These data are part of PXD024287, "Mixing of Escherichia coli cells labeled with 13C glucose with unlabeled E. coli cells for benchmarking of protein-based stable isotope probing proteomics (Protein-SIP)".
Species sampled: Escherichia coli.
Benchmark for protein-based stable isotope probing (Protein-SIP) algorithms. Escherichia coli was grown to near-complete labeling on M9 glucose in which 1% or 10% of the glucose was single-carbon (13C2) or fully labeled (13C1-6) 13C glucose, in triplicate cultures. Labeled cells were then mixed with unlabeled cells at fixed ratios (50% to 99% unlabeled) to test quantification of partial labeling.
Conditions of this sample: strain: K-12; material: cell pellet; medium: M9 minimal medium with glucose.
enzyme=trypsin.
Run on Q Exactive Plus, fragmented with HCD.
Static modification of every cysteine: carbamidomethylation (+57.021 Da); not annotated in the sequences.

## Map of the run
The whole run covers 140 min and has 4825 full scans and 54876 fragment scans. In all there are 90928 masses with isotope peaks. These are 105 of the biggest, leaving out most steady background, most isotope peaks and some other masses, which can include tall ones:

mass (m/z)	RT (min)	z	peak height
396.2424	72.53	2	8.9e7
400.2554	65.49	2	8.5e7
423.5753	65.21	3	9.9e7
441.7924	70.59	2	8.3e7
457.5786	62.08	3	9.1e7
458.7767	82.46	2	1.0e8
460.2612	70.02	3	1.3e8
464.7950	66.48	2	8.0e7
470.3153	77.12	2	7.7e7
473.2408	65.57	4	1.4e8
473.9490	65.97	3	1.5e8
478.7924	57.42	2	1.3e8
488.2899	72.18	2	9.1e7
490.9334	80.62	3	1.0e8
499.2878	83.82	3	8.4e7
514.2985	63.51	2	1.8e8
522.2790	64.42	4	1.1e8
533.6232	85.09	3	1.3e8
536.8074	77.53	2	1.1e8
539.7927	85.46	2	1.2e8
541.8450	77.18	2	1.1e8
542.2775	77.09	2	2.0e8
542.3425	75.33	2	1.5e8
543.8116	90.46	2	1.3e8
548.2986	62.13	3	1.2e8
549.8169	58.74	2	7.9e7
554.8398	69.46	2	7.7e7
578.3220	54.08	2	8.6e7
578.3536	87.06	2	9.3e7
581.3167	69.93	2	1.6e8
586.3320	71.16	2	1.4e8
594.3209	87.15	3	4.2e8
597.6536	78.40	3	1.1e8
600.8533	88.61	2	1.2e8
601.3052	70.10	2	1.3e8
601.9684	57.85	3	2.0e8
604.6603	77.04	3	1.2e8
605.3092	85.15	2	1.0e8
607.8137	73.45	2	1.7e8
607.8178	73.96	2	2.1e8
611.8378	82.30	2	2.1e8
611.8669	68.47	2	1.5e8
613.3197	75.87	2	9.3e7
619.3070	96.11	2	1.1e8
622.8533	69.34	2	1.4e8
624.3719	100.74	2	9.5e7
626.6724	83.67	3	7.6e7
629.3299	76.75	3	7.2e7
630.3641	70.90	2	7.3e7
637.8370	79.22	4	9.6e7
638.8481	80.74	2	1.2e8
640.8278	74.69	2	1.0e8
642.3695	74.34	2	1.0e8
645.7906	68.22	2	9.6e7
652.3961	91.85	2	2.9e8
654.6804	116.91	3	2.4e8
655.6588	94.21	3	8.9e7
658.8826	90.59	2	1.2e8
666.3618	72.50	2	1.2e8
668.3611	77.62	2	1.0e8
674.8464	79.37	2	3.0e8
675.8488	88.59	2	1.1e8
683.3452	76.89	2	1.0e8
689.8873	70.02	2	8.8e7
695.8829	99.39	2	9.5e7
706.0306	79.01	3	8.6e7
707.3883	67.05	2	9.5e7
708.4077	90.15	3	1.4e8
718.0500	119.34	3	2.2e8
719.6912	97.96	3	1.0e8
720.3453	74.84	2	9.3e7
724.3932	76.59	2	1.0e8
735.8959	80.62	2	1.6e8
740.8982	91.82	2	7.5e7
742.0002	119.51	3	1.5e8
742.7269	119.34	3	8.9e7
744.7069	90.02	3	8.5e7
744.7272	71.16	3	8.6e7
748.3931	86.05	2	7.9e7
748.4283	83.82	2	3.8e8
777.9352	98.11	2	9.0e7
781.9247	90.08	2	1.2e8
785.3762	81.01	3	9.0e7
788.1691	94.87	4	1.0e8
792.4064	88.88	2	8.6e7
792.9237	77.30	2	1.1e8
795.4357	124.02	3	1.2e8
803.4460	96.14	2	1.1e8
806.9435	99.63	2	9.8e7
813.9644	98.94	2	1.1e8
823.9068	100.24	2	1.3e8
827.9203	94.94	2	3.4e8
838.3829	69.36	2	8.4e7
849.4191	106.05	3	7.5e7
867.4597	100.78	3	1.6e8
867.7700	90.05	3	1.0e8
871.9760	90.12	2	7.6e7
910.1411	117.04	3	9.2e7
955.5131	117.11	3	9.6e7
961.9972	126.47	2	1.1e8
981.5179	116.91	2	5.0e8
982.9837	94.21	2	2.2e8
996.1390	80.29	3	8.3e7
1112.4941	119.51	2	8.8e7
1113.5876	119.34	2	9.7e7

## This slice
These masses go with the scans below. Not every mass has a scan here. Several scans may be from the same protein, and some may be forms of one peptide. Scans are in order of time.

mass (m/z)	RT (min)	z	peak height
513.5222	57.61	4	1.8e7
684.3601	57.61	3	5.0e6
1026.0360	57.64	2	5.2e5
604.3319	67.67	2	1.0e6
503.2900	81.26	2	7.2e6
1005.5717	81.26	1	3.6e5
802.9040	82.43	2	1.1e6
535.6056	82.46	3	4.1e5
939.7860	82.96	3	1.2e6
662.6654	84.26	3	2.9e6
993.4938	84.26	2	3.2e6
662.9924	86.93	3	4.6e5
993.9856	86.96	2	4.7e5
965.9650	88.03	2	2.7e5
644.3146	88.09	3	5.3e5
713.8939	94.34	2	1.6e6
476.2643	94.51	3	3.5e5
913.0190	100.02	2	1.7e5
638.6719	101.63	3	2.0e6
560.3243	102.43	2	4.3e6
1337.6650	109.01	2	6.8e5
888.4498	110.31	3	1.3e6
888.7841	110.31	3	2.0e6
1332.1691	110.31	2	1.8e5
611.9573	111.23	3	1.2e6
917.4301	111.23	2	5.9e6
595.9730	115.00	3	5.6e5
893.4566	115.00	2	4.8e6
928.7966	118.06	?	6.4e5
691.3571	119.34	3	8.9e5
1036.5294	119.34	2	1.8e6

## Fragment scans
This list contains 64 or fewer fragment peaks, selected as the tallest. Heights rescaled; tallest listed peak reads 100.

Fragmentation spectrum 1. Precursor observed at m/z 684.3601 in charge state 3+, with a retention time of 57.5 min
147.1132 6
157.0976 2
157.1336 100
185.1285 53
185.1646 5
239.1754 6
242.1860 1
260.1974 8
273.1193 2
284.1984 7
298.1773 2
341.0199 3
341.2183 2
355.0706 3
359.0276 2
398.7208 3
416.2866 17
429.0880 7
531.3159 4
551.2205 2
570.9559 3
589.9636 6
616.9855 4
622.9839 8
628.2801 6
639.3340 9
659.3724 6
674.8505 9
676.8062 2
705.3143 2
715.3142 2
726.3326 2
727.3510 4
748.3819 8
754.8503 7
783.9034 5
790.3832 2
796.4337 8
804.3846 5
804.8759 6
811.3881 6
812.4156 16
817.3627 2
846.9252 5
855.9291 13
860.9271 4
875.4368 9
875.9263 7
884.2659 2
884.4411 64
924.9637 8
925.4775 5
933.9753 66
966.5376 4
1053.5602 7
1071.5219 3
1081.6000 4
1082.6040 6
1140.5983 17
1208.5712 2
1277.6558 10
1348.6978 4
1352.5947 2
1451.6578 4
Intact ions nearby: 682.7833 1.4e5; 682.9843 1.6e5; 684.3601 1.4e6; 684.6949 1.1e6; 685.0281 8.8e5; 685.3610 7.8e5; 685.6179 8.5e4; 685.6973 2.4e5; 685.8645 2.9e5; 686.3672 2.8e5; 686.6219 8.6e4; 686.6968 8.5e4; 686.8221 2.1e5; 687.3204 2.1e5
Sequence: AIVGSGAFAHSSGIHQDGVLK, 99%
Peak assignments: y1 +K at 147.1132 | y2 +L at 260.1974 | y4 +GV at 416.2866 | y5 +D at 531.3159 | y6 +Q at 659.3724 | y7 +H at 796.4337 | y7(2+) at 398.7208 | y9 +GI at 966.5376 | y10 +S at 1053.5602 | y11 +S at 1140.5983 | y12 +H at 1277.6558 | y12(2+) at 639.3340 | y13 +A at 1348.6978 | y13(2+) at 674.8505 | y14(2+) +F at 748.3819 | y15(2+) +A at 783.9034 | y16(2+) +G at 812.4156 | y17(2+) +S at 855.9291 | y18(2+) +G at 884.4411 | y18(3+) at 589.9636 | y19(2+) +V at 933.9753 | y19(3+) at 622.9839 | b2 +AI at 185.1285 | b3 +V at 284.1984 | b4 +G at 341.2183 | y2-H2O at 242.1860 | y17-H2O(2+) at 846.9252 | y18-H2O(2+) at 875.4368 | y18-NH3(2+) at 875.9263 | y19-H2O(2+) at 924.9637 | a2 at 157.1336 | int. VG at 157.0976 | int. GSGA at 273.1193

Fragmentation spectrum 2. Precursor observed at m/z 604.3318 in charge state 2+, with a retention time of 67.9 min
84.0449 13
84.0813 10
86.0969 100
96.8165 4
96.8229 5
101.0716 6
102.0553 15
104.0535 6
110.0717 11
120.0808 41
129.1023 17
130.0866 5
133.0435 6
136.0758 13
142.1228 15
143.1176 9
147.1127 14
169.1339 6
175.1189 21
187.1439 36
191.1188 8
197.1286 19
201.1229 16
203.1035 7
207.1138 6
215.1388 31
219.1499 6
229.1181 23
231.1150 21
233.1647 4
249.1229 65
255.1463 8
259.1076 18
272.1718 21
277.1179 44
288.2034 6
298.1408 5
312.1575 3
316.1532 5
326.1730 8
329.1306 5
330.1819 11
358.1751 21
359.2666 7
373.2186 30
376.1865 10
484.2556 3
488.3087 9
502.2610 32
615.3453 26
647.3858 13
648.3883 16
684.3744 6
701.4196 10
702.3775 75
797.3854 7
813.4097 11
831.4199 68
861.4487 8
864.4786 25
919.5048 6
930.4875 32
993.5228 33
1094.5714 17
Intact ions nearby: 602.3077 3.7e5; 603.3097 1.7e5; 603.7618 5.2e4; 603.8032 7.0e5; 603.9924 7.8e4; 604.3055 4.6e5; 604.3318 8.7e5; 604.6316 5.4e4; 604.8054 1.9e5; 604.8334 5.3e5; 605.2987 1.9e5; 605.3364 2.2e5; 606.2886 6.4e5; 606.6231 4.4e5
Sequence: ITEYNVELVK, 99%
Peak assignments: y1 +K at 147.1127 | y3 +LV at 359.2666 | y4 +E at 488.3087 | y6 +NV at 701.4196 | y7 +Y at 864.4786 | y8 +E at 993.5228 | y9 +T at 1094.5714 | b2 +IT at 215.1388 | y1-H2O at 129.1023 | y1-NH3 at 130.0866 | b2-H2O at 197.1286 | b3-H2O at 326.1730 | a2 at 187.1439 | imm(E-H2O) at 84.0449 | imm(K-NH3) at 84.0813 | imm(L/I) at 86.0969 | imm(E) at 102.0553 | imm(Y) at 136.0758
Further peaks fit a co-eluting peptide: EFVESLETPR, 2+, precursor 603.80. Ions: y1 at 175.1189 | y2 at 272.1718 | b2 at 277.1179 | y3 at 373.2186 | b3 at 376.1865 | y4 at 502.2610 | y5 at 615.3453 | y6 at 702.3775 | y7 at 831.4199 | y8 at 930.4875

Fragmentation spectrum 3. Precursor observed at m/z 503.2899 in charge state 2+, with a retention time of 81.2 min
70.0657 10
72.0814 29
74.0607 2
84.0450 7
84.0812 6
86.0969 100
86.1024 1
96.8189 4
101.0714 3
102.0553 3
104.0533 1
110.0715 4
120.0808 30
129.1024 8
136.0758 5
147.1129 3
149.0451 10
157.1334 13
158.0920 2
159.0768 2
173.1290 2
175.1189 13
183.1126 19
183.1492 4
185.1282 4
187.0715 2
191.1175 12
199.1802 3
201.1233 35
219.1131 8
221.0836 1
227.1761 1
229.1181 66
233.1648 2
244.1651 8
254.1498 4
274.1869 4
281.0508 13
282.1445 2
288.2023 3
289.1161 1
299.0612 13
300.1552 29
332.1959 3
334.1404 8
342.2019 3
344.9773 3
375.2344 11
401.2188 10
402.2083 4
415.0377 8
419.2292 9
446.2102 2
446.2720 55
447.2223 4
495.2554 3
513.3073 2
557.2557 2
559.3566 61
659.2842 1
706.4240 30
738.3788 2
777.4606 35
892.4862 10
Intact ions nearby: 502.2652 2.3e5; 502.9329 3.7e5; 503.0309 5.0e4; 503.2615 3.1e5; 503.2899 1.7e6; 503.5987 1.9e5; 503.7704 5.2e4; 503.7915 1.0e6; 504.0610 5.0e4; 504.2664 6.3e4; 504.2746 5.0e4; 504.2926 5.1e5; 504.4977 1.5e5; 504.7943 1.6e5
Sequence: LDAFLASIR, 99%
Peak assignments: y1 +R at 175.1189 | y2 +I at 288.2023 | y3 +S at 375.2344 | y4 +A at 446.2720 | y5 +L at 559.3566 | y6 +F at 706.4240 | y7 +A at 777.4606 | y8 +D at 892.4862 | b2 +LD at 229.1181 | b3 +A at 300.1552 | b4 +F at 447.2223 | y1-NH3 at 158.0920 | b3-H2O at 282.1445 | a2 at 201.1233 | a4 at 419.2292 | int. LA-CO at 157.1334 | int. AS at 159.0768 | int. LA at 185.1282 | int. DA at 187.0715 | int. AF-CO at 191.1175 | int. AF at 219.1131 | int. AFL at 332.1959 | int. DAF at 334.1404 | imm(L/I) at 86.0969 | imm(F) at 120.0808

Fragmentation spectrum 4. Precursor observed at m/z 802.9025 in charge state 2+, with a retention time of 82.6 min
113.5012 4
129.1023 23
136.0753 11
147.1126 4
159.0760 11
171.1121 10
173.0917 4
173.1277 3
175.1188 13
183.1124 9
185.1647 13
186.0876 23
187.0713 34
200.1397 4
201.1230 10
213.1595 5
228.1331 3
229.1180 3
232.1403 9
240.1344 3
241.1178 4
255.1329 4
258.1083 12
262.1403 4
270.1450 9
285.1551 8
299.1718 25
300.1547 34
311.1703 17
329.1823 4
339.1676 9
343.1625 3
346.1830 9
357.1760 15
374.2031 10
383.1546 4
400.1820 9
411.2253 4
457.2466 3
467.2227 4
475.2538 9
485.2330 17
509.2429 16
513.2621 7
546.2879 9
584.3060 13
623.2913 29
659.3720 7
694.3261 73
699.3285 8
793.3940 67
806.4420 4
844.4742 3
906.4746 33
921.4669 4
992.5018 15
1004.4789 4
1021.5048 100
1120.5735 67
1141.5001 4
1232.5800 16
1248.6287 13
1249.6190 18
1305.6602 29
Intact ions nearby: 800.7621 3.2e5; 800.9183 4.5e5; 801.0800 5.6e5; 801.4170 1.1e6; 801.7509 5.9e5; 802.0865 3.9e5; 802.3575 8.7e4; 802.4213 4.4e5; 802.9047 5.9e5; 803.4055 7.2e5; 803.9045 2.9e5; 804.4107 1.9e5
Sequence: DALGQVDIVANYNGR, 99%
Peak assignments: y1 +R at 175.1188 | y2 +G at 232.1403 | y3 +N at 346.1830 | y4 +Y at 509.2429 | y5 +N at 623.2913 | y6 +A at 694.3261 | y7 +V at 793.3940 | y8 +I at 906.4746 | y9 +D at 1021.5048 | y10 +V at 1120.5735 | y11 +Q at 1248.6287 | y12 +G at 1305.6602 | b2 +DA at 187.0713 | b3 +L at 300.1547 | b4 +G at 357.1760 | b5 +Q at 485.2330 | b6 +V at 584.3060 | b7 +D at 699.3285 | y9-NH3 at 1004.4789 | b4-H2O at 339.1676 | b5-H2O at 467.2227 | a2 at 159.0760 | a4 at 329.1823 | int. LG at 171.1121 | int. IV-CO at 185.1647 | int. GQ at 186.0876 | int. QV-CO at 200.1397 | int. DI-CO at 201.1230 | int. IV at 213.1595 | int. QV at 228.1331 | int. DI at 229.1180 | int. GQV at 285.1551 | int. LGQ at 299.1718 | int. QVD at 343.1625 | int. GQVD at 400.1820 | imm(Y) at 136.0753

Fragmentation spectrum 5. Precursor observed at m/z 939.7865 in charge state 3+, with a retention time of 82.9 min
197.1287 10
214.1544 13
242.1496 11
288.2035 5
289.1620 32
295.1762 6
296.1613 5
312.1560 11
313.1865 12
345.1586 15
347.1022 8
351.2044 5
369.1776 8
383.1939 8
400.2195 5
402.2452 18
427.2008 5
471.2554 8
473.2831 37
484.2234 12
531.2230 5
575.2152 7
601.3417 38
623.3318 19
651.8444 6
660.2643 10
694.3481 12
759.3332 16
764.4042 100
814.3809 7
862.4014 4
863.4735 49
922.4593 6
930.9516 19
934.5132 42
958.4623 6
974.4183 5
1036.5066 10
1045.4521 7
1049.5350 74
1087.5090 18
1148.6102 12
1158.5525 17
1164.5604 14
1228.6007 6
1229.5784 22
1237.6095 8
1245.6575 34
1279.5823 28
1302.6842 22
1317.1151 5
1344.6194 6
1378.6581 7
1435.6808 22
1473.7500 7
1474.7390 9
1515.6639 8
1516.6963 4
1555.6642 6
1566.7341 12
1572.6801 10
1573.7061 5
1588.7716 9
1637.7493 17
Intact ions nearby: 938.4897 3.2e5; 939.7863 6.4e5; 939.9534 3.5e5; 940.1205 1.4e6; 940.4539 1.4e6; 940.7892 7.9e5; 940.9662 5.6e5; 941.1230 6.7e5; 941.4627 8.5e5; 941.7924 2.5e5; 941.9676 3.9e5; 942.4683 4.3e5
Sequence: LACGEEVKAEAAN(+0.98)GNGPVDAVYQAINR, 90%; else LACGEEVKAEAANGN(+0.98)GPVDAVYQAINR, 10%
Positional isomers that this scan does not fully resolve.
Peak assignments, assuming the first: y2 +NR at 289.1620 | y3 +I at 402.2452 | y4 +A at 473.2831 | y5 +Q at 601.3417 | y6 +Y at 764.4042 | y7 +V at 863.4735 | y8 +A at 934.5132 | y9 +D at 1049.5350 | y10 +V at 1148.6102 | y11 +P at 1245.6575 | y11(2+) at 623.3318 | y12 +G at 1302.6842 | y12(2+) at 651.8444 | y14 +GN at 1473.7500 | y15 +N(+0.98) at 1588.7716 | y25(2+) at 1317.1151 | b3 +LAC at 345.1586 | b5 +GE at 531.2230 | b6 +E at 660.2643 | b7 +V at 759.3332 | b9 +KA at 958.4623 | b10 +E at 1087.5090 | b11 +A at 1158.5525 | b12 +A at 1229.5784 | b13 +N(+0.98) at 1344.6194 | b15 +GN at 1515.6639 | b16-NH3 at 1555.6642 | int. PV at 197.1287 | int. PVD at 312.1560 | int. QAI at 313.1865 | int. CGE at 347.1022 | int. GPVD at 369.1776 | int. PVDA at 383.1939 | int. KAEA at 400.2195

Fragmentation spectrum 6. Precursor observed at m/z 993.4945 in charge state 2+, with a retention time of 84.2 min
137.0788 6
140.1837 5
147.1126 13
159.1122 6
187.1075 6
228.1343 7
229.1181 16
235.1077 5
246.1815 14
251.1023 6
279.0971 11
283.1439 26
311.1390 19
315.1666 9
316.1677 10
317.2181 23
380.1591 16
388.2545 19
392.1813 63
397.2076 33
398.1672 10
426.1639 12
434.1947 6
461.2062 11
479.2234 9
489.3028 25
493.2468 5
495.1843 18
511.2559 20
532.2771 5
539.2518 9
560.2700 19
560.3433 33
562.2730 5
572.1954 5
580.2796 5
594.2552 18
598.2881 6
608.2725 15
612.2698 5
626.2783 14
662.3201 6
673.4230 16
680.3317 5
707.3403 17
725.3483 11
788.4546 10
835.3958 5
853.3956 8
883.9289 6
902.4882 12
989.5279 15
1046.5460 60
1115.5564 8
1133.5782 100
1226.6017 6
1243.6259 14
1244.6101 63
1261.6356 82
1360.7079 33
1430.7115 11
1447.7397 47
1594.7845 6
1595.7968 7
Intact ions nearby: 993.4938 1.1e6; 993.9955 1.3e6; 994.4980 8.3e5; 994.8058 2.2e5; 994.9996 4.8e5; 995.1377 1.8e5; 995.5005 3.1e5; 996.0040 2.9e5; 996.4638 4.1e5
Sequence: LDYFSVQSGSNDIATAAVK, 99%
Peak assignments: y1 +K at 147.1126 | y2 +V at 246.1815 | y3 +A at 317.2181 | y4 +A at 388.2545 | y5 +T at 489.3028 | y6 +A at 560.3433 | y7 +I at 673.4230 | y8 +D at 788.4546 | y9 +N at 902.4882 | y10 +S at 989.5279 | y11 +G at 1046.5460 | y12 +S at 1133.5782 | y13 +Q at 1261.6356 | y14 +V at 1360.7079 | y15 +S at 1447.7397 | b2 +LD at 229.1181 | b3 +Y at 392.1813 | b4 +F at 539.2518 | b5 +S at 626.2783 | b6 +V at 725.3483 | y12-H2O at 1115.5564 | y13-H2O at 1243.6259 | y13-NH3 at 1244.6101 | y15-NH3 at 1430.7115 | b5-H2O at 608.2725 | b6-H2O at 707.3403 | b7-H2O at 835.3958 | a4 at 511.2559 | a5 at 598.2881 | int. SV-CO at 159.1122 | int. SV at 187.1075 | int. VQ at 228.1343 | int. FS at 235.1077 | int. DY-CO at 251.1023 | int. DY at 279.0971 | int. YF-CO at 283.1439 | int. YF at 311.1390 | int. SVQ at 315.1666 | int. DYF at 426.1639

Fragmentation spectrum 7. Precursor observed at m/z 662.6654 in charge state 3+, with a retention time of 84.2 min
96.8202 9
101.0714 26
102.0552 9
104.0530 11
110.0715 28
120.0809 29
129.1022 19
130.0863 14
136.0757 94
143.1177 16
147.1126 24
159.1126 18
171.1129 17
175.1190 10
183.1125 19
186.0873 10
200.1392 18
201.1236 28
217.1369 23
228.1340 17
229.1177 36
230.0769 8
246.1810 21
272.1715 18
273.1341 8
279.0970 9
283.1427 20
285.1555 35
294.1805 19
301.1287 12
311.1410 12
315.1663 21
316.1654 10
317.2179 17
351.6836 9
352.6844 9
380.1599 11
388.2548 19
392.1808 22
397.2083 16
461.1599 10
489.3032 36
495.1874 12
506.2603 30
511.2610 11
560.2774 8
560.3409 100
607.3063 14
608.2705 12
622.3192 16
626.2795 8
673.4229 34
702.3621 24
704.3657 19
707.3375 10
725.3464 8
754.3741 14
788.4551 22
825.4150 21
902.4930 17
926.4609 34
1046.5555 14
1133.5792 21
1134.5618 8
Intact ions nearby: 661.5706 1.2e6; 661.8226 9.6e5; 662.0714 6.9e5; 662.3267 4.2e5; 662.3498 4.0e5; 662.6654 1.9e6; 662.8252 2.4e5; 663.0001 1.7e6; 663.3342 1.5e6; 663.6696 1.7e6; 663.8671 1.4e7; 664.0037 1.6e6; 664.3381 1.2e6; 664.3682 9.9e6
The same neutral mass as scan 6, at another charge and at about the same time. The peaks in common include that scan's y4, y5, y6, y7, y8, y9, y11 and y12.
Sequence: LDYFSVQSGSNDIATAAVK, 99%
Peak assignments: y1 +K at 147.1126 | y2 +V at 246.1810 | y3 +A at 317.2179 | y3(2+) at 159.1126 | y4 +A at 388.2548 | y5 +T at 489.3032 | y6 +A at 560.3409 | y7 +I at 673.4229 | y8 +D at 788.4551 | y9 +N at 902.4930 | y11 +GS at 1046.5555 | y12 +S at 1133.5792 | b2 +LD at 229.1177 | b3 +Y at 392.1808 | b5 +FS at 626.2795 | b6 +V at 725.3464 | y1-H2O at 129.1022 | y1-NH3 at 130.0863 | y13-H2O(2+) at 622.3192 | b5-H2O at 608.2705 | b6-H2O at 707.3375 | a2 at 201.1236 | int. VQ-CO at 200.1392 | int. VQ at 228.1340 | int. ND at 230.0769 | int. DY at 279.0970 | int. YF-CO at 283.1427 | int. YF at 311.1410 | int. SVQ at 315.1663 | imm(Q) at 101.0714 | imm(F) at 120.0809 | imm(Y) at 136.0757
Further peaks fit a co-eluting peptide: VANLTAFTPDFK, 2+, precursor 662.35. Ions: b2 at 171.1129 | b3 at 285.1555 | y2 at 294.1805 | y4 at 506.2603 | y5 at 607.3063 | y6 at 754.3741 | y7 at 825.4150 | y8 at 926.4609

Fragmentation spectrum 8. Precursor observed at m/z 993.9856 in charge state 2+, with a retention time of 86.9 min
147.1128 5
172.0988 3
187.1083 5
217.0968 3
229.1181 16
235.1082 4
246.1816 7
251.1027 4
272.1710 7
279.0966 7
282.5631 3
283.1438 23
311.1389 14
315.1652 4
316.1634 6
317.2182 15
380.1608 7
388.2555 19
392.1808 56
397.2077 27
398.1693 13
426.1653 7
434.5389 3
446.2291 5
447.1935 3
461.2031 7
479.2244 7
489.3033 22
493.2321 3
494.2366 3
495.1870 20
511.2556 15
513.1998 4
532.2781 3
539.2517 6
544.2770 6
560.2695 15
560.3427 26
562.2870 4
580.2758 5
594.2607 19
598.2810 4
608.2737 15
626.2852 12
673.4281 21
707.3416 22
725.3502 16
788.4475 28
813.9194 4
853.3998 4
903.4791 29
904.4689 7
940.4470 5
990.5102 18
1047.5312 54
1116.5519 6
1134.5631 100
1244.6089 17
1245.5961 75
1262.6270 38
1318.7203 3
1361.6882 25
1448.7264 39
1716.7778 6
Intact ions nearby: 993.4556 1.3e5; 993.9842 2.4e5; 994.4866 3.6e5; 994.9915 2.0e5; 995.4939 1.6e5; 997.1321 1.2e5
Compared with scan 6, this peptide measures about 0.98 Da heavier. The peaks in common include scan 6's y1, y2, y3, y4, y5, y6, y7 and y8. Moved by the same mass: scan 6's y9 to 903.4791, y10 to 990.5102, y11 to 1047.5312, y12 to 1134.5631, y13 to 1262.6270.
Sequence: LDYFSVQSGSN(+0.98)DIATAAVK, 99%
Peak assignments: y1 +K at 147.1128 | y2 +V at 246.1816 | y3 +A at 317.2182 | y4 +A at 388.2555 | y5 +T at 489.3033 | y6 +A at 560.3427 | y7 +I at 673.4281 | y8 +D at 788.4475 | y9 +N(+0.98) at 903.4791 | y10 +S at 990.5102 | y11 +G at 1047.5312 | y12 +S at 1134.5631 | y13 +Q at 1262.6270 | y14 +V at 1361.6882 | y15 +S at 1448.7264 | b2 +LD at 229.1181 | b3 +Y at 392.1808 | b4 +F at 539.2517 | b5 +S at 626.2852 | b6 +V at 725.3502 | b7 +Q at 853.3998 | b8 +S at 940.4470 | y12-H2O at 1116.5519 | y13-H2O at 1244.6089 | y13-NH3 at 1245.5961 | b5-H2O at 608.2737 | b6-H2O at 707.3416 | a4 at 511.2556 | int. SV at 187.1083 | int. FS-H2O at 217.0968 | int. FS at 235.1082 | int. DY-CO at 251.1027 | int. DY at 279.0966 | int. YF-CO at 283.1438 | int. YF at 311.1389 | int. SVQ at 315.1652 | int. YFS-H2O at 380.1608 | int. YFS at 398.1693 | int. DYF at 426.1653 | int. DYFS at 513.1998

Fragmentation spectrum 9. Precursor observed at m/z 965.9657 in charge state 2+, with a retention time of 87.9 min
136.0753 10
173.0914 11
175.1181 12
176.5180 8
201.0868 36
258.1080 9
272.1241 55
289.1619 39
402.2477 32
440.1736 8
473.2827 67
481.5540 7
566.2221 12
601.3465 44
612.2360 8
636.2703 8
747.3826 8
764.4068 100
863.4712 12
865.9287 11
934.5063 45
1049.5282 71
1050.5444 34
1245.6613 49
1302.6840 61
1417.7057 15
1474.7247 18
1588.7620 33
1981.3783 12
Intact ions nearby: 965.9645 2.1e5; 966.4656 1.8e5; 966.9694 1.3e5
Against scan 5, the neutral mass is about 886.42 Da lighter. The peaks in common include that scan's y5, y6, y7, y8, y9, y11, y12 and y15. Moved by the same mass: that scan's b10 to 201.0868 (b2 here), b11 to 272.1241 (b3 here).
Sequence: AEAANGN(+0.98)GPVDAVYQAINR, 99%
Peak assignments: y1 +R at 175.1181 | y2 +N at 289.1619 | y3 +I at 402.2477 | y4 +A at 473.2827 | y5 +Q at 601.3465 | y6 +Y at 764.4068 | y7 +V at 863.4712 | y8 +A at 934.5063 | y9 +D at 1049.5282 | y11 +PV at 1245.6613 | y12 +G at 1302.6840 | y13 +N(+0.98) at 1417.7057 | y14 +G at 1474.7247 | y15 +N at 1588.7620 | y17(2+) +AA at 865.9287 | b2 +AE at 201.0868 | b3 +A at 272.1241 | y6-NH3 at 747.3826 | b5-NH3 at 440.1736 | b7-NH3 at 612.2360 | a2 at 173.0914 | imm(Y) at 136.0753

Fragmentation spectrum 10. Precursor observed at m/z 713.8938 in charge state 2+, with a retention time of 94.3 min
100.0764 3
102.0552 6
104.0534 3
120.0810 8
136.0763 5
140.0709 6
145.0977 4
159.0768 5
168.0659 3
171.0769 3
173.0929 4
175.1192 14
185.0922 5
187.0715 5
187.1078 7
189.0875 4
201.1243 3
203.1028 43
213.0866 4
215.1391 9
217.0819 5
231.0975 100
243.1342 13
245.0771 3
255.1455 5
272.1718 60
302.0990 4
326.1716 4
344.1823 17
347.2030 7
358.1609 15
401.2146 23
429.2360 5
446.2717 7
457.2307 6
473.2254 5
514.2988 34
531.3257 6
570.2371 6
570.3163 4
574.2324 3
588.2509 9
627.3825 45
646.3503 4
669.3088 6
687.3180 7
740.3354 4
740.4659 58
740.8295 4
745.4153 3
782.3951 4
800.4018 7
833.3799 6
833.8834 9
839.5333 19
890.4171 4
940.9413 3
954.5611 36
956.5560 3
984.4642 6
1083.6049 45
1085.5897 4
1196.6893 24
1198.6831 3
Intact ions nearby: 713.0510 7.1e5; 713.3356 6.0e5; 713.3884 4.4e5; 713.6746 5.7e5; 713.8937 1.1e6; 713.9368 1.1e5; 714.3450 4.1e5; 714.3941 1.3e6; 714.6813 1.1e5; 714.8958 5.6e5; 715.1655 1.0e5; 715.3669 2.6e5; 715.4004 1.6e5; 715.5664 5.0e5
Sequence: TEIEDVLILEPR, 99%
Peak assignments: y1 +R at 175.1192 | y2 +P at 272.1718 | y3 +E at 401.2146 | y4 +L at 514.2988 | y5 +I at 627.3825 | y6 +L at 740.4659 | y7 +V at 839.5333 | y8 +D at 954.5611 | y9 +E at 1083.6049 | y10 +I at 1196.6893 | b2 +TE at 231.0975 | b3 +I at 344.1823 | b4 +E at 473.2254 | b5 +D at 588.2509 | b6 +V at 687.3180 | b7 +L at 800.4018 | y2-NH3 at 255.1455 | b2-H2O at 213.0866 | b3-H2O at 326.1716 | b5-H2O at 570.2371 | b6-H2O at 669.3088 | b7-H2O at 782.3951 | a2 at 203.1028 | int. EI-CO at 215.1391 | int. ED-CO at 217.0819 | int. EI at 243.1342 | int. ED at 245.0771 | int. IED at 358.1609 | int. IEDV at 457.2307 | imm(E) at 102.0552

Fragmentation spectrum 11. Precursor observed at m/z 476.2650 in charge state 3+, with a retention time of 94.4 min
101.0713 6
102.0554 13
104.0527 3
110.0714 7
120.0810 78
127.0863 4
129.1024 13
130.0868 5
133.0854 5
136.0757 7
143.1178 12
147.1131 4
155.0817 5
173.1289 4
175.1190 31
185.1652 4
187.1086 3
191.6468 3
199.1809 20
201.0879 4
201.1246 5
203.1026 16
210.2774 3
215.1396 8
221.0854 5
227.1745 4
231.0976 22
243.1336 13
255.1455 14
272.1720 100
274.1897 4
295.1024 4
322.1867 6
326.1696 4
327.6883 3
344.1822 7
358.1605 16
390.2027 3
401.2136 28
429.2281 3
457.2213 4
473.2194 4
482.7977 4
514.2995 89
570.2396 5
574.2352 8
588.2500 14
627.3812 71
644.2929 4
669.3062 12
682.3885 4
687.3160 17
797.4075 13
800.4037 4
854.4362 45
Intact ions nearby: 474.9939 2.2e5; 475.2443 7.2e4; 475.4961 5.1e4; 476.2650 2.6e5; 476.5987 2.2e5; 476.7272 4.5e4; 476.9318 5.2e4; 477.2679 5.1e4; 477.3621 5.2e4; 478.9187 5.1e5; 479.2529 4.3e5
The same neutral mass as scan 10, in a different charge state and at about the same time. Shared peaks include scan 10's b5, b6, b7, y1, y2, y3, y4 and y5.
Sequence: TEIEDVLILEPR, 99%
Peak assignments: y1 +R at 175.1190 | y2 +P at 272.1720 | y3 +E at 401.2136 | y4 +L at 514.2995 | y5 +I at 627.3812 | b2 +TE at 231.0976 | b3 +I at 344.1822 | b4 +E at 473.2194 | b5 +D at 588.2500 | b6 +V at 687.3160 | b7 +L at 800.4037 | y2-NH3 at 255.1455 | b3-H2O at 326.1696 | b5-H2O at 570.2396 | b6-H2O at 669.3062 | a2 at 203.1026 | int. LI-CO at 199.1809 | int. EI-CO at 215.1396 | int. LI at 227.1745 | int. EI at 243.1336 | int. IED at 358.1605 | imm(E) at 102.0554

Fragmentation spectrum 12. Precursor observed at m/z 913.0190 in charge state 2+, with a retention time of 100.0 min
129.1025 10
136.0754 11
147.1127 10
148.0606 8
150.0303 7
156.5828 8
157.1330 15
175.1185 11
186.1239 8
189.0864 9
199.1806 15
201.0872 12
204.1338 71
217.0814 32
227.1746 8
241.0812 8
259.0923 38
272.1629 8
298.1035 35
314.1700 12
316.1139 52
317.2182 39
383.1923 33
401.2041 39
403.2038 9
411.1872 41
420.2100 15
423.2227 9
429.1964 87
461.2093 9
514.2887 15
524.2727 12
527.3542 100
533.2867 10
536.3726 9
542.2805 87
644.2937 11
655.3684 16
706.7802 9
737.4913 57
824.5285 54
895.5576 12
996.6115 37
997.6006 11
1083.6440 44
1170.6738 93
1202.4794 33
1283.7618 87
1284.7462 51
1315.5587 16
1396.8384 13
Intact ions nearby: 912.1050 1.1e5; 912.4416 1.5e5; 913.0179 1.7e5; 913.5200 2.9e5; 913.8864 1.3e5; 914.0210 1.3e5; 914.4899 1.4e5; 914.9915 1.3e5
Sequence: EADIIISSTASPLPIIGK, 99%
Peak assignments: y1 +K at 147.1127 | y2 +G at 204.1338 | y3 +I at 317.2182 | y5 +PI at 527.3542 | y7 +PL at 737.4913 | y8 +S at 824.5285 | y9 +A at 895.5576 | y10 +T at 996.6115 | y11 +S at 1083.6440 | y12 +S at 1170.6738 | y13 +I at 1283.7618 | y14 +I at 1396.8384 | b2 +EA at 201.0872 | b3 +D at 316.1139 | b4 +I at 429.1964 | b5 +I at 542.2805 | b6 +I at 655.3684 | y1-H2O at 129.1025 | y2-H2O at 186.1239 | b3-H2O at 298.1035 | b4-H2O at 411.1872 | b5-H2O at 524.2727 | a4 at 401.2041 | a5 at 514.2887 | int. ST at 189.0864 | int. II-CO at 199.1806 | int. II at 227.1746

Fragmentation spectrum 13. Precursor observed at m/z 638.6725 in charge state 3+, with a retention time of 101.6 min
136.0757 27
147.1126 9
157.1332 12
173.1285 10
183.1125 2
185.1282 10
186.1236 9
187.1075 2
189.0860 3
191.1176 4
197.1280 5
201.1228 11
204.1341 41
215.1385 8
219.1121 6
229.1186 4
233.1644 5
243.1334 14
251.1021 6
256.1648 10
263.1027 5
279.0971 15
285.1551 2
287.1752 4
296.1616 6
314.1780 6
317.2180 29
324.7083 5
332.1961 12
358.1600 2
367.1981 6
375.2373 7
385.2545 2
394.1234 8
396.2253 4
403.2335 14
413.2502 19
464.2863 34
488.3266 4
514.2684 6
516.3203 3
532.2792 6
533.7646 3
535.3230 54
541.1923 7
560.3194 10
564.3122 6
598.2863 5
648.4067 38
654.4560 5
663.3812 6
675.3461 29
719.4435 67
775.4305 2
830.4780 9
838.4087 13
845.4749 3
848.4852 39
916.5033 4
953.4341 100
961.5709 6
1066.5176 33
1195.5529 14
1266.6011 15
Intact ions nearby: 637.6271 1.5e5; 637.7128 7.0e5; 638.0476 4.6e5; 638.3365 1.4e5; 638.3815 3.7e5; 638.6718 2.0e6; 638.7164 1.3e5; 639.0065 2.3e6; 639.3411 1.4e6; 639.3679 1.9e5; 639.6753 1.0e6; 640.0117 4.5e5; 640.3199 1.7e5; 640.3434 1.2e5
Sequence: KGQVFDYDLEALAFIGK, 99%
Peak assignments: y1 +K at 147.1126 | y2 +G at 204.1341 | y3 +I at 317.2180 | y4 +F at 464.2863 | y5 +A at 535.3230 | y6 +L at 648.4067 | y6(2+) at 324.7083 | y7 +A at 719.4435 | y8 +E at 848.4852 | y9 +L at 961.5709 | b2 +KG at 186.1236 | b3 +Q at 314.1780 | b4 +V at 413.2502 | b5 +F at 560.3194 | b6 +D at 675.3461 | b7 +Y at 838.4087 | b8 +D at 953.4341 | b9 +L at 1066.5176 | b9(2+) at 533.7646 | b10 +E at 1195.5529 | b10(2+) at 598.2863 | b11 +A at 1266.6011 | y2-NH3 at 187.1075 | y8-H2O at 830.4780 | b4-NH3 at 396.2253 | a4 at 385.2545 | int. AL-CO at 157.1332 | int. AL at 185.1282 | int. AF-CO at 191.1176 | int. DL-CO at 201.1228 | int. LE-CO at 215.1385 | int. AF at 219.1121 | int. DL at 229.1186 | int. LE at 243.1334 | int. DY-CO at 251.1021 | int. ALA at 256.1648 | int. FD at 263.1027 | int. DY at 279.0971 | int. GQV at 285.1551 | int. LAF at 332.1961 | int. DLE at 358.1600 | int. DYD at 394.1234 | int. ALAF at 403.2335 | int. FDYD at 541.1923 | imm(Y) at 136.0757

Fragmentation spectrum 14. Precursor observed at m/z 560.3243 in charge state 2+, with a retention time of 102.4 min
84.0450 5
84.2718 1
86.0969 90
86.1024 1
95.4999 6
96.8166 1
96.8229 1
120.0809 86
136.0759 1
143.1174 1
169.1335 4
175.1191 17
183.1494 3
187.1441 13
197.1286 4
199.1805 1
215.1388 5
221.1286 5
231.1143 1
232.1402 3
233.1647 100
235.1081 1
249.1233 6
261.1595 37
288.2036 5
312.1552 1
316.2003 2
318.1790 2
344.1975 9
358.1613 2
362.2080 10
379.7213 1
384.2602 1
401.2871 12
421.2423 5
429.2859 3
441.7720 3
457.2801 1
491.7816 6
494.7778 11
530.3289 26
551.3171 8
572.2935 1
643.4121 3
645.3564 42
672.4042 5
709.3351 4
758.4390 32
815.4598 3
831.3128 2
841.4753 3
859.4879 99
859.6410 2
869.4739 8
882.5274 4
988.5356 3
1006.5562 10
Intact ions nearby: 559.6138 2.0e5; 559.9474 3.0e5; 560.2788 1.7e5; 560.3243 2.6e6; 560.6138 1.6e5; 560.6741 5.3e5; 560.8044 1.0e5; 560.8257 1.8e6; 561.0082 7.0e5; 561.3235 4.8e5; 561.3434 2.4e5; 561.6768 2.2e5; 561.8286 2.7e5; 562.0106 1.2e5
Sequence: LFTLDELIR, 99%
Peak assignments: y1 +R at 175.1191 | y2 +I at 288.2036 | y3 +L at 401.2871 | y4 +E at 530.3289 | y5 +D at 645.3564 | y6 +L at 758.4390 | y6(2+) at 379.7213 | y7 +T at 859.4879 | y8 +F at 1006.5562 | b2 +LF at 261.1595 | b3 +T at 362.2080 | y3-NH3 at 384.2602 | y7-H2O at 841.4753 | y7-H2O(2+) at 421.2423 | y8-H2O(2+) at 494.7778 | b3-H2O at 344.1975 | b4-H2O at 457.2801 | a2 at 233.1647 | prec-H2O(2+) at 551.3171 | int. TL-CO at 187.1441 | int. TL-H2O at 197.1286 | int. TL at 215.1388 | int. FT-CO at 221.1286 | int. FT-H2O at 231.1143 | int. FT at 249.1233 | int. LDE at 358.1613 | imm(E-H2O) at 84.0450 | imm(L/I) at 86.0969 | imm(F) at 120.0809

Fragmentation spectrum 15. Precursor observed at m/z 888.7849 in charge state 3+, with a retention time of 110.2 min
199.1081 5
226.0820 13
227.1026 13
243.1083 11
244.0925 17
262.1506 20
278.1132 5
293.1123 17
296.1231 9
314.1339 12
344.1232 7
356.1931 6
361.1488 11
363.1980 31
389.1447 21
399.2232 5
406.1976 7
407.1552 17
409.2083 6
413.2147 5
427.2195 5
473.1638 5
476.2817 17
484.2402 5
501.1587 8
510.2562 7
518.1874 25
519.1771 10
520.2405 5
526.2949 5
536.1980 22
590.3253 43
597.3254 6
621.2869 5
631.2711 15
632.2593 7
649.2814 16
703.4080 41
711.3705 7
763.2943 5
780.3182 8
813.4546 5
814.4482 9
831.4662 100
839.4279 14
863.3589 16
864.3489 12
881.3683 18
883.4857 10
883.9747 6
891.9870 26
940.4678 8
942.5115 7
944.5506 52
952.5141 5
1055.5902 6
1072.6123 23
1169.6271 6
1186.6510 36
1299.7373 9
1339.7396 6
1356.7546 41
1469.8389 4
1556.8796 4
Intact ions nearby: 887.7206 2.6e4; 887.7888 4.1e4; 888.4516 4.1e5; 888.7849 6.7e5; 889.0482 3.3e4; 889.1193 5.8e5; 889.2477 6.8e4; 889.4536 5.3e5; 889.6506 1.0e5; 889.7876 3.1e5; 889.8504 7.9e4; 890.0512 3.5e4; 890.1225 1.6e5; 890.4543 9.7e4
Sequence: ENYEIMTPESIGLNQIQLNLTSR at M+1, 99%
Peak assignments: y2 +SR at 262.1506 | y3 +T at 363.1980 | y4 +L at 476.2817 | y5 +N at 590.3253 | y6 +L at 703.4080 | y7 +Q at 831.4662 | y8 +I at 944.5506 | y9 +Q at 1072.6123 | y10 +N at 1186.6510 | y11 +L at 1299.7373 | y12 +G at 1356.7546 | y13 +I at 1469.8389 | y14 +S at 1556.8796 | y16(2+) +PE at 891.9870 | y17(2+) +T at 942.5115 | b2 +EN at 244.0925 | b3 +Y at 407.1552 | b4 +E at 536.1980 | b5 +I at 649.2814 | b6 +M at 780.3182 | b7 +T at 881.3683 | y7-H2O at 813.4546 | y9-NH3 at 1055.5902 | y10-NH3 at 1169.6271 | y12-NH3 at 1339.7396 | b2-H2O at 226.0820 | b3-H2O at 389.1447 | b4-H2O at 518.1874 | b5-H2O at 631.2711 | b5-NH3 at 632.2593 | b6-NH3 at 763.2943 | b7-H2O at 863.3589 | b7-NH3 at 864.3489 | a5 at 621.2869 | int. TP at 199.1081 | int. PE at 227.1026 | int. NQ at 243.1083 | int. NY at 278.1132 | int. YE at 293.1123 | int. PES-H2O at 296.1231 | int. PES at 314.1339 | int. LNQ at 356.1931 | int. YEI at 406.1976 | int. GLNQ at 413.2147 | int. PESI at 427.2195 | int. PESIG at 484.2402 | int. NYEI at 520.2405 | int. PESIGL at 597.3254

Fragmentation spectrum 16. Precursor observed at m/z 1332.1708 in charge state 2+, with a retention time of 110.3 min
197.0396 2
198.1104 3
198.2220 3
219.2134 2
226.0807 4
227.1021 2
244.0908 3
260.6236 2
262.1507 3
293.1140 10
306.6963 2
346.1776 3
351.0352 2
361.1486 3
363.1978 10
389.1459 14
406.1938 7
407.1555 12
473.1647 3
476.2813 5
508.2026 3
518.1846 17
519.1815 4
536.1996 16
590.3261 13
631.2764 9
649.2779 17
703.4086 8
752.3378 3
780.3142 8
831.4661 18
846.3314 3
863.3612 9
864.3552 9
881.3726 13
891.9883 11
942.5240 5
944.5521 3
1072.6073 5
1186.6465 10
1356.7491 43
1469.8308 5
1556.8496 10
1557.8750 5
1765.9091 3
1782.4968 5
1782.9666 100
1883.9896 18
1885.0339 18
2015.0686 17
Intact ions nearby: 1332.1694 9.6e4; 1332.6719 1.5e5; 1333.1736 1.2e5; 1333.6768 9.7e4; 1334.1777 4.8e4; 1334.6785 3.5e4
Sequence: ENYEIMTPESIGLNQIQLNLTSR, 99%
Peak assignments: y2 +SR at 262.1507 | y3 +T at 363.1978 | y4 +L at 476.2813 | y5 +N at 590.3261 | y6 +L at 703.4086 | y7 +Q at 831.4661 | y8 +I at 944.5521 | y9 +Q at 1072.6073 | y10 +N at 1186.6465 | y12 +GL at 1356.7491 | y13 +I at 1469.8308 | y14 +S at 1556.8496 | y16 +PE at 1782.9666 | y16(2+) at 891.9883 | y17 +T at 1883.9896 | y17(2+) at 942.5240 | y18 +M at 2015.0686 | b2 +EN at 244.0908 | b3 +Y at 407.1555 | b4 +E at 536.1996 | b5 +I at 649.2779 | b6 +M at 780.3142 | b7 +T at 881.3726 | y3-NH3 at 346.1776 | y16-NH3 at 1765.9091 | b2-H2O at 226.0807 | b3-H2O at 389.1459 | b4-H2O at 518.1846 | b4-NH3 at 519.1815 | b5-H2O at 631.2764 | b7-H2O at 863.3612 | b7-NH3 at 864.3552 | a4 at 508.2026 | int. PE at 227.1021 | int. YE at 293.1140 | int. YEI at 406.1938

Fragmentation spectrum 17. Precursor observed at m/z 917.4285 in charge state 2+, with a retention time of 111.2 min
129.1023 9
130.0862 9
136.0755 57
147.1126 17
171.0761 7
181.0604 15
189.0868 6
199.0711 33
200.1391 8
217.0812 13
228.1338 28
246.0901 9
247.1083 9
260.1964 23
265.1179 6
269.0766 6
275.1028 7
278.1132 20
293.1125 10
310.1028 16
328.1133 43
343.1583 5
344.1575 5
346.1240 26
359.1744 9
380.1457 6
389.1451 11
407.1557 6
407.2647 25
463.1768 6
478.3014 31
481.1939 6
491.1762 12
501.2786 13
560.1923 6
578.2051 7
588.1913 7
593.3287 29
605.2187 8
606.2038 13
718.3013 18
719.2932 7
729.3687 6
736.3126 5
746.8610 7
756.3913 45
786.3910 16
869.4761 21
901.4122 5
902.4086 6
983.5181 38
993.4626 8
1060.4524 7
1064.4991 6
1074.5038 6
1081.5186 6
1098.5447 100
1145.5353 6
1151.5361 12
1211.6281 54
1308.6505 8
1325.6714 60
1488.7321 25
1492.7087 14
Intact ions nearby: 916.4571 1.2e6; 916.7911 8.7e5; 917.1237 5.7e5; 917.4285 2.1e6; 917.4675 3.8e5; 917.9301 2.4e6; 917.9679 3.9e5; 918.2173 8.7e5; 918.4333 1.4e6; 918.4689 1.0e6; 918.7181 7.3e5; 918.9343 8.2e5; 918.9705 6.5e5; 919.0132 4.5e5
Sequence: ESEYNLDNLYDAFLK, 99%
Peak assignments: y1 +K at 147.1126 | y2 +L at 260.1964 | y3 +F at 407.2647 | y4 +A at 478.3014 | y5 +D at 593.3287 | y6 +Y at 756.3913 | y7 +L at 869.4761 | y8 +N at 983.5181 | y9 +D at 1098.5447 | y10 +L at 1211.6281 | y11 +N at 1325.6714 | y12 +Y at 1488.7321 | b2 +ES at 217.0812 | b3 +E at 346.1240 | b6 +YNL at 736.3126 | y1-H2O at 129.1023 | y1-NH3 at 130.0862 | y9-NH3 at 1081.5186 | y11-NH3 at 1308.6505 | b2-H2O at 199.0711 | b3-H2O at 328.1133 | b4-H2O at 491.1762 | b5-H2O at 605.2187 | b5-NH3 at 606.2038 | b6-H2O at 718.3013 | b6-NH3 at 719.2932 | b9-H2O at 1060.4524 | a2 at 189.0868 | int. EY-CO at 265.1179 | int. EY-H2O at 275.1028 | int. YN at 278.1132 | int. EY at 293.1125 | int. NLD at 343.1583 | int. SEY at 380.1457 | int. EYN-H2O at 389.1451 | int. EYN at 407.1557 | imm(Y) at 136.0755
Further peaks fit a co-eluting peptide: LNIPMLSAAMDTVTEAR, 2+, precursor 916.97. Ions: b2 at 228.1338 | y9 at 993.4626 | y10 at 1064.4991 | y11 at 1151.5361 | y14 at 1492.7087

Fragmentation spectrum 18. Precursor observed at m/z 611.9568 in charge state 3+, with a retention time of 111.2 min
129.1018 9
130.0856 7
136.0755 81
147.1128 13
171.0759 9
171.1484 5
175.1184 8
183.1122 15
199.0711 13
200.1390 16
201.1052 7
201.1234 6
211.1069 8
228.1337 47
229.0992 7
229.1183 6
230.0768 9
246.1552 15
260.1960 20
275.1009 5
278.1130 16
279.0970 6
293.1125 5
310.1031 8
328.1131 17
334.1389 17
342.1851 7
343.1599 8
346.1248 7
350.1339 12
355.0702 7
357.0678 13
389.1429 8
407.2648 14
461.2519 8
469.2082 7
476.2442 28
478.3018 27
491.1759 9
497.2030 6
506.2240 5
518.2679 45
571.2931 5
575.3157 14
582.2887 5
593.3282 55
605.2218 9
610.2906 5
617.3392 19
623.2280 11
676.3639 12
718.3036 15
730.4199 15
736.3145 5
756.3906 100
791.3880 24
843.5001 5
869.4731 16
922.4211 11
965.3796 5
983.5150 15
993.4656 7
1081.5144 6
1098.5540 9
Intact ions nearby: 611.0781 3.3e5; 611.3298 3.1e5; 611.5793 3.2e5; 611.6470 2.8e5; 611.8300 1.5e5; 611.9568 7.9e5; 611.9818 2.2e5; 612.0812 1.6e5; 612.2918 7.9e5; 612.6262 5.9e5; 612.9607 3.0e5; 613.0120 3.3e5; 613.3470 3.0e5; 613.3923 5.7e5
The same neutral mass as scan 17, at another charge and at about the same time. Shared peaks include that scan's y2, y3, y4, y5, y6, y7, y8 and y9.
Sequence: ESEYNLDNLYDAFLK, 99%
Peak assignments: y1 +K at 147.1128 | y2 +L at 260.1960 | y3 +F at 407.2648 | y4 +A at 478.3018 | y5 +D at 593.3282 | y6 +Y at 756.3906 | y7 +L at 869.4731 | y8 +N at 983.5150 | y9 +D at 1098.5540 | b3 +ESE at 346.1248 | b5 +YN at 623.2280 | b6 +L at 736.3145 | b8 +DN at 965.3796 | y1-H2O at 129.1018 | y1-NH3 at 130.0856 | y5-H2O at 575.3157 | y9-NH3 at 1081.5144 | b2-H2O at 199.0711 | b3-H2O at 328.1131 | b4-H2O at 491.1759 | b5-H2O at 605.2218 | b6-H2O at 718.3036 | int. LD-CO at 201.1234 | int. LD at 229.1183 | int. DN at 230.0768 | int. EY-H2O at 275.1009 | int. YN at 278.1130 | int. YD at 279.0970 | int. EY at 293.1125 | int. DAF at 334.1389 | int. NLD at 343.1599 | int. YDA at 350.1339 | int. YDAF at 497.2030 | int. YNLD at 506.2240 | imm(Y) at 136.0755
Further peaks fit a co-eluting peptide: LNIPMLSAAMDTVTEAR, 3+, precursor 611.65. Ions: y1 at 175.1184 | b2 at 228.1337 | y2 at 246.1552 | y4 at 476.2442 | y6 at 676.3639 | y7 at 791.3880 | y9 at 993.4656

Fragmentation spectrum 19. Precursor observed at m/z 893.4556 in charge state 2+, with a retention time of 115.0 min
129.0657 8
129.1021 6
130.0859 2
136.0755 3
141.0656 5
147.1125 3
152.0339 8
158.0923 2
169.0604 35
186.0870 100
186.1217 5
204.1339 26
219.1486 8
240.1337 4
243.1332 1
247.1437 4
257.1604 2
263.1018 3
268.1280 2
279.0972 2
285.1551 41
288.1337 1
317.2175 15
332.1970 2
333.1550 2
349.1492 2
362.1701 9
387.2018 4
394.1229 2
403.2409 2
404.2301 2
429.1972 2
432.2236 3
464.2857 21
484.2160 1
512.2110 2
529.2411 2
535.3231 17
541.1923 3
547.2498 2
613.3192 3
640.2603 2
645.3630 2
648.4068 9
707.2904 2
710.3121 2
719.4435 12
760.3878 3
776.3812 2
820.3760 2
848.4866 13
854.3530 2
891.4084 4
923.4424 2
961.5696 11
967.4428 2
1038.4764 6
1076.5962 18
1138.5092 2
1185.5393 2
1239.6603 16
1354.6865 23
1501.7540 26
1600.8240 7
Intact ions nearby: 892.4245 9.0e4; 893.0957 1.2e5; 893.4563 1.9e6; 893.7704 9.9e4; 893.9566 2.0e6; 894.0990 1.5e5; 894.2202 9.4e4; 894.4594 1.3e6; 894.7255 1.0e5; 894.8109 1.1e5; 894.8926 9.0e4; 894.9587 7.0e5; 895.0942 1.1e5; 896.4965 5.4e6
Relative to scan 13, the neutral mass is about 128.10 Da lighter. The peaks in common include that scan's y2, y3, y4, y5, y6, y7, y8 and y9. Shifted by that mass: that scan's b4 to 285.1551 (b3 here), b5 to 432.2236 (b4 here), b6 to 547.2498 (b5 here), b7 to 710.3121 (b6 here), b11 to 1138.5092 (b10 here).
Sequence: GQVFDYDLEALAFIGK, 99%
Peak assignments: y1 +K at 147.1125 | y2 +G at 204.1339 | y3 +I at 317.2175 | y4 +F at 464.2857 | y5 +A at 535.3231 | y6 +L at 648.4068 | y7 +A at 719.4435 | y8 +E at 848.4866 | y9 +L at 961.5696 | y10 +D at 1076.5962 | y11 +Y at 1239.6603 | y12 +D at 1354.6865 | y13 +F at 1501.7540 | y14 +V at 1600.8240 | b2 +GQ at 186.0870 | b3 +V at 285.1551 | b4 +F at 432.2236 | b5 +D at 547.2498 | b6 +Y at 710.3121 | b10 at 1138.5092 | y1-H2O at 129.1021 | y1-NH3 at 130.0859 | y2-H2O at 186.1217 | b2-NH3 at 169.0604 | b3-NH3 at 268.1280 | b5-H2O at 529.2411 | a2 at 158.0923 | a3 at 257.1604 | a4 at 404.2301 | int. VF-CO at 219.1486 | int. LE at 243.1332 | int. VF at 247.1437 | int. FD at 263.1018 | int. DY at 279.0972 | int. LAF at 332.1970 | int. VFD at 362.1701 | int. DYD at 394.1229 | int. DLEA at 429.1972 | int. FDYD at 541.1923 | imm(Y) at 136.0755

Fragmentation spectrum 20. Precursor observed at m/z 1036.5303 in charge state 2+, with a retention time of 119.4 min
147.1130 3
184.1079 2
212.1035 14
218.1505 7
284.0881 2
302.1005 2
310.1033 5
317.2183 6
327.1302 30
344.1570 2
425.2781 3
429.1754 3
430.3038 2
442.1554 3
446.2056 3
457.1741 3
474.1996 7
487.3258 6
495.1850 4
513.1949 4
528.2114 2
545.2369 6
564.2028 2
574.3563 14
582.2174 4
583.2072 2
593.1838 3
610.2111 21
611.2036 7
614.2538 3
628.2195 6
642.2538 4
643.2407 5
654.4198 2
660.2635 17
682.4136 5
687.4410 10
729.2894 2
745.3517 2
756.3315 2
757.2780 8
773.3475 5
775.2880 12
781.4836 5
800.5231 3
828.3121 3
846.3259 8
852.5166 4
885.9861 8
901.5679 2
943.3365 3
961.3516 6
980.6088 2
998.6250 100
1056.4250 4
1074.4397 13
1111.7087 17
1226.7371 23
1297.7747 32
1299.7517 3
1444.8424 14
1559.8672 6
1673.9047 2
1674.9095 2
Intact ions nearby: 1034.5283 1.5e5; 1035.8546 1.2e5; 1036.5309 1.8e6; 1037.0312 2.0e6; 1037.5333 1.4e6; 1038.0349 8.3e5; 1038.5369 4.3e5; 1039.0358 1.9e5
Sequence: EGDPNDFADIPTLLSGLVAK, 99%
Peak assignments: y1 +K at 147.1130 | y2 +A at 218.1505 | y3 +V at 317.2183 | y4 +L at 430.3038 | y5 +G at 487.3258 | y6 +S at 574.3563 | y7 +L at 687.4410 | y8 +L at 800.5231 | y9 +T at 901.5679 | y10 +P at 998.6250 | y11 +I at 1111.7087 | y12 +D at 1226.7371 | y13 +A at 1297.7747 | y14 +F at 1444.8424 | y15 +D at 1559.8672 | y16 +N at 1673.9047 | y17(2+) +P at 885.9861 | b3 +EGD at 302.1005 | b5 +PN at 513.1949 | b6 +D at 628.2195 | b7 +F at 775.2880 | b8 +A at 846.3259 | b9 +D at 961.3516 | b10 +I at 1074.4397 | y10-H2O at 980.6088 | b3-H2O at 284.0881 | b5-H2O at 495.1850 | b6-H2O at 610.2111 | b7-H2O at 757.2780 | b8-H2O at 828.3121 | b9-H2O at 943.3365 | b10-H2O at 1056.4250 | int. PN-CO at 184.1079 | int. PN at 212.1035 | int. DPN at 327.1302 | int. IPTL at 425.2781 | int. DPND at 442.1554 | int. PNDF at 474.1996 | int. PNDFA at 545.2369 | int. PNDFAD at 660.2635 | y16 M+1 at 1674.9095

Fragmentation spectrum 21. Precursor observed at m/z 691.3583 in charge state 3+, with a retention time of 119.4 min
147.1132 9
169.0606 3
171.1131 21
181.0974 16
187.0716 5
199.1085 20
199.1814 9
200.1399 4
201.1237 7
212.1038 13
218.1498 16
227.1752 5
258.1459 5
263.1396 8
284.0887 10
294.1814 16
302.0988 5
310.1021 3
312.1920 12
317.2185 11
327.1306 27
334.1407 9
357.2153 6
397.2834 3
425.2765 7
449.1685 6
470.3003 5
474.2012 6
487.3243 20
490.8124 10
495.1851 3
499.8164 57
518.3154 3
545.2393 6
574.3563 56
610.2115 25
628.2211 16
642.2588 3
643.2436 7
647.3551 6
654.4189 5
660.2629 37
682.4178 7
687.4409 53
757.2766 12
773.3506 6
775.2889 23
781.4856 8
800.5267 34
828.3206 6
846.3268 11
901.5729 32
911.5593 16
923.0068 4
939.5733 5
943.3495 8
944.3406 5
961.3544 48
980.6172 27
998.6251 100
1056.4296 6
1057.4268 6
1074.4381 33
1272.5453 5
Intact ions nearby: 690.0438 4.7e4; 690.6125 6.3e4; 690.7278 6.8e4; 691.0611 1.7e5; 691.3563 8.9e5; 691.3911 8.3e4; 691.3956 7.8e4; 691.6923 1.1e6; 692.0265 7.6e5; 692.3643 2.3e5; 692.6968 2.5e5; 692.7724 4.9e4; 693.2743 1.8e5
The same neutral mass as scan 20, in a different charge state and at about the same time. The peaks in common include that scan's y2, y3, y5, y6, y7, y8, y9 and y10.
Sequence: EGDPNDFADIPTLLSGLVAK, 99%
Peak assignments: y1 +K at 147.1132 | y2 +A at 218.1498 | y3 +V at 317.2185 | y5 +GL at 487.3243 | y6 +S at 574.3563 | y7 +L at 687.4409 | y8 +L at 800.5267 | y9 +T at 901.5729 | y10 +P at 998.6251 | y10(2+) at 499.8164 | b2 +EG at 187.0716 | b3 +D at 302.0988 | b6 +PND at 628.2211 | b7 +F at 775.2889 | b8 +A at 846.3268 | b9 +D at 961.3544 | b10 +I at 1074.4381 | b12 +PT at 1272.5453 | y2-H2O at 200.1399 | y2-NH3 at 201.1237 | y5-NH3 at 470.3003 | y10-H2O at 980.6172 | y10-H2O(2+) at 490.8124 | b2-H2O at 169.0606 | b3-H2O at 284.0887 | b5-H2O at 495.1851 | b6-H2O at 610.2115 | b7-H2O at 757.2766 | b8-H2O at 828.3206 | b9-H2O at 943.3495 | b10-H2O at 1056.4296 | int. GL at 171.1131 | int. PT-H2O at 181.0974 | int. PT at 199.1085 | int. LL-CO at 199.1814 | int. PN at 212.1038 | int. LL at 227.1752 | int. LSG at 258.1459 | int. IPT-H2O at 294.1814 | int. IPT at 312.1920 | int. DPN at 327.1306 | int. DFA at 334.1407 | int. SGLV at 357.2153 | int. IPTL at 425.2765 | int. DFAD at 449.1685 | int. PNDF at 474.2012 | int. PNDFA at 545.2393 | int. PNDFAD at 660.2629 | b10-H2O M+1 at 1057.4268

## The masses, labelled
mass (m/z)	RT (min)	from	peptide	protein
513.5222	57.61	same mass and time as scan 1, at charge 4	AIVGSGAFAHSSGIHQDGVLK	leuA
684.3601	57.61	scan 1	AIVGSGAFAHSSGIHQDGVLK	leuA
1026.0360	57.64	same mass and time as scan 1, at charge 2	AIVGSGAFAHSSGIHQDGVLK	leuA
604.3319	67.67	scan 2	ITEYNVELVK	leuA
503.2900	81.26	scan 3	LDAFLASIR	ilvH
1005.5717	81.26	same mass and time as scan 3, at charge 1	LDAFLASIR	ilvH
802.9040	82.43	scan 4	DALGQVDIVANYNGR	leuA
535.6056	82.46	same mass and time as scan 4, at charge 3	DALGQVDIVANYNGR	leuA
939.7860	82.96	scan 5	LACGEEVKAEAAN(+0.98)GNGPVDAVYQAINR (site uncertain)	leuA
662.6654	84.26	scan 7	LDYFSVQSGSNDIATAAVK	leuA
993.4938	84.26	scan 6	LDYFSVQSGSNDIATAAVK	leuA
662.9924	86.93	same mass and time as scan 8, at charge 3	LDYFSVQSGSN(+0.98)DIATAAVK	leuA
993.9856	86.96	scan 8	LDYFSVQSGSN(+0.98)DIATAAVK	leuA
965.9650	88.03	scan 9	AEAANGN(+0.98)GPVDAVYQAINR	leuA
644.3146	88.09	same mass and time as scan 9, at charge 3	AEAANGN(+0.98)GPVDAVYQAINR	leuA
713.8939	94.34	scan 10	TEIEDVLILEPR	rfbC
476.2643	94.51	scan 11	TEIEDVLILEPR	rfbC
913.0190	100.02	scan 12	EADIIISSTASPLPIIGK	hemA
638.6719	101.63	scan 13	KGQVFDYDLEALAFIGK	leuA
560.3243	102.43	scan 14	LFTLDELIR	rfbC
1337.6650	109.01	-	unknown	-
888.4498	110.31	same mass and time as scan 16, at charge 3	ENYEIMTPESIGLNQIQLNLTSR	leuA
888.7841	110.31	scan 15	ENYEIMTPESIGLNQIQLNLTSR at M+1	leuA
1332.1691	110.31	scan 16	ENYEIMTPESIGLNQIQLNLTSR	leuA
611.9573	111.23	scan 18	ESEYNLDNLYDAFLK	leuA
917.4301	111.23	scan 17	ESEYNLDNLYDAFLK	leuA
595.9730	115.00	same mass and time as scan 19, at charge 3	GQVFDYDLEALAFIGK	leuA
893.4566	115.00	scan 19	GQVFDYDLEALAFIGK	leuA
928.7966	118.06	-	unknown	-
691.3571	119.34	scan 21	EGDPNDFADIPTLLSGLVAK	ysgA
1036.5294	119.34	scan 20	EGDPNDFADIPTLLSGLVAK	ysgA

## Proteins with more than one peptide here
- Scans 1, 2, 4, 5, 6, 7, 8, 9, 13, 15, 16, 17, 18 and 19: 10 peptides of 2-isopropylmalate synthase (leuA, P09151). These scans cover residues 286-306, 309-331, 348-362, 367-383, 393-448 and 459-473 of its 523 residues.
- Scans 10, 11 and 14: 2 peptides of dTDP-4-dehydrorhamnose 3,5-epimerase (rfbC, P37745). These scans cover residues 6-17 and 172-180 of its 185 residues.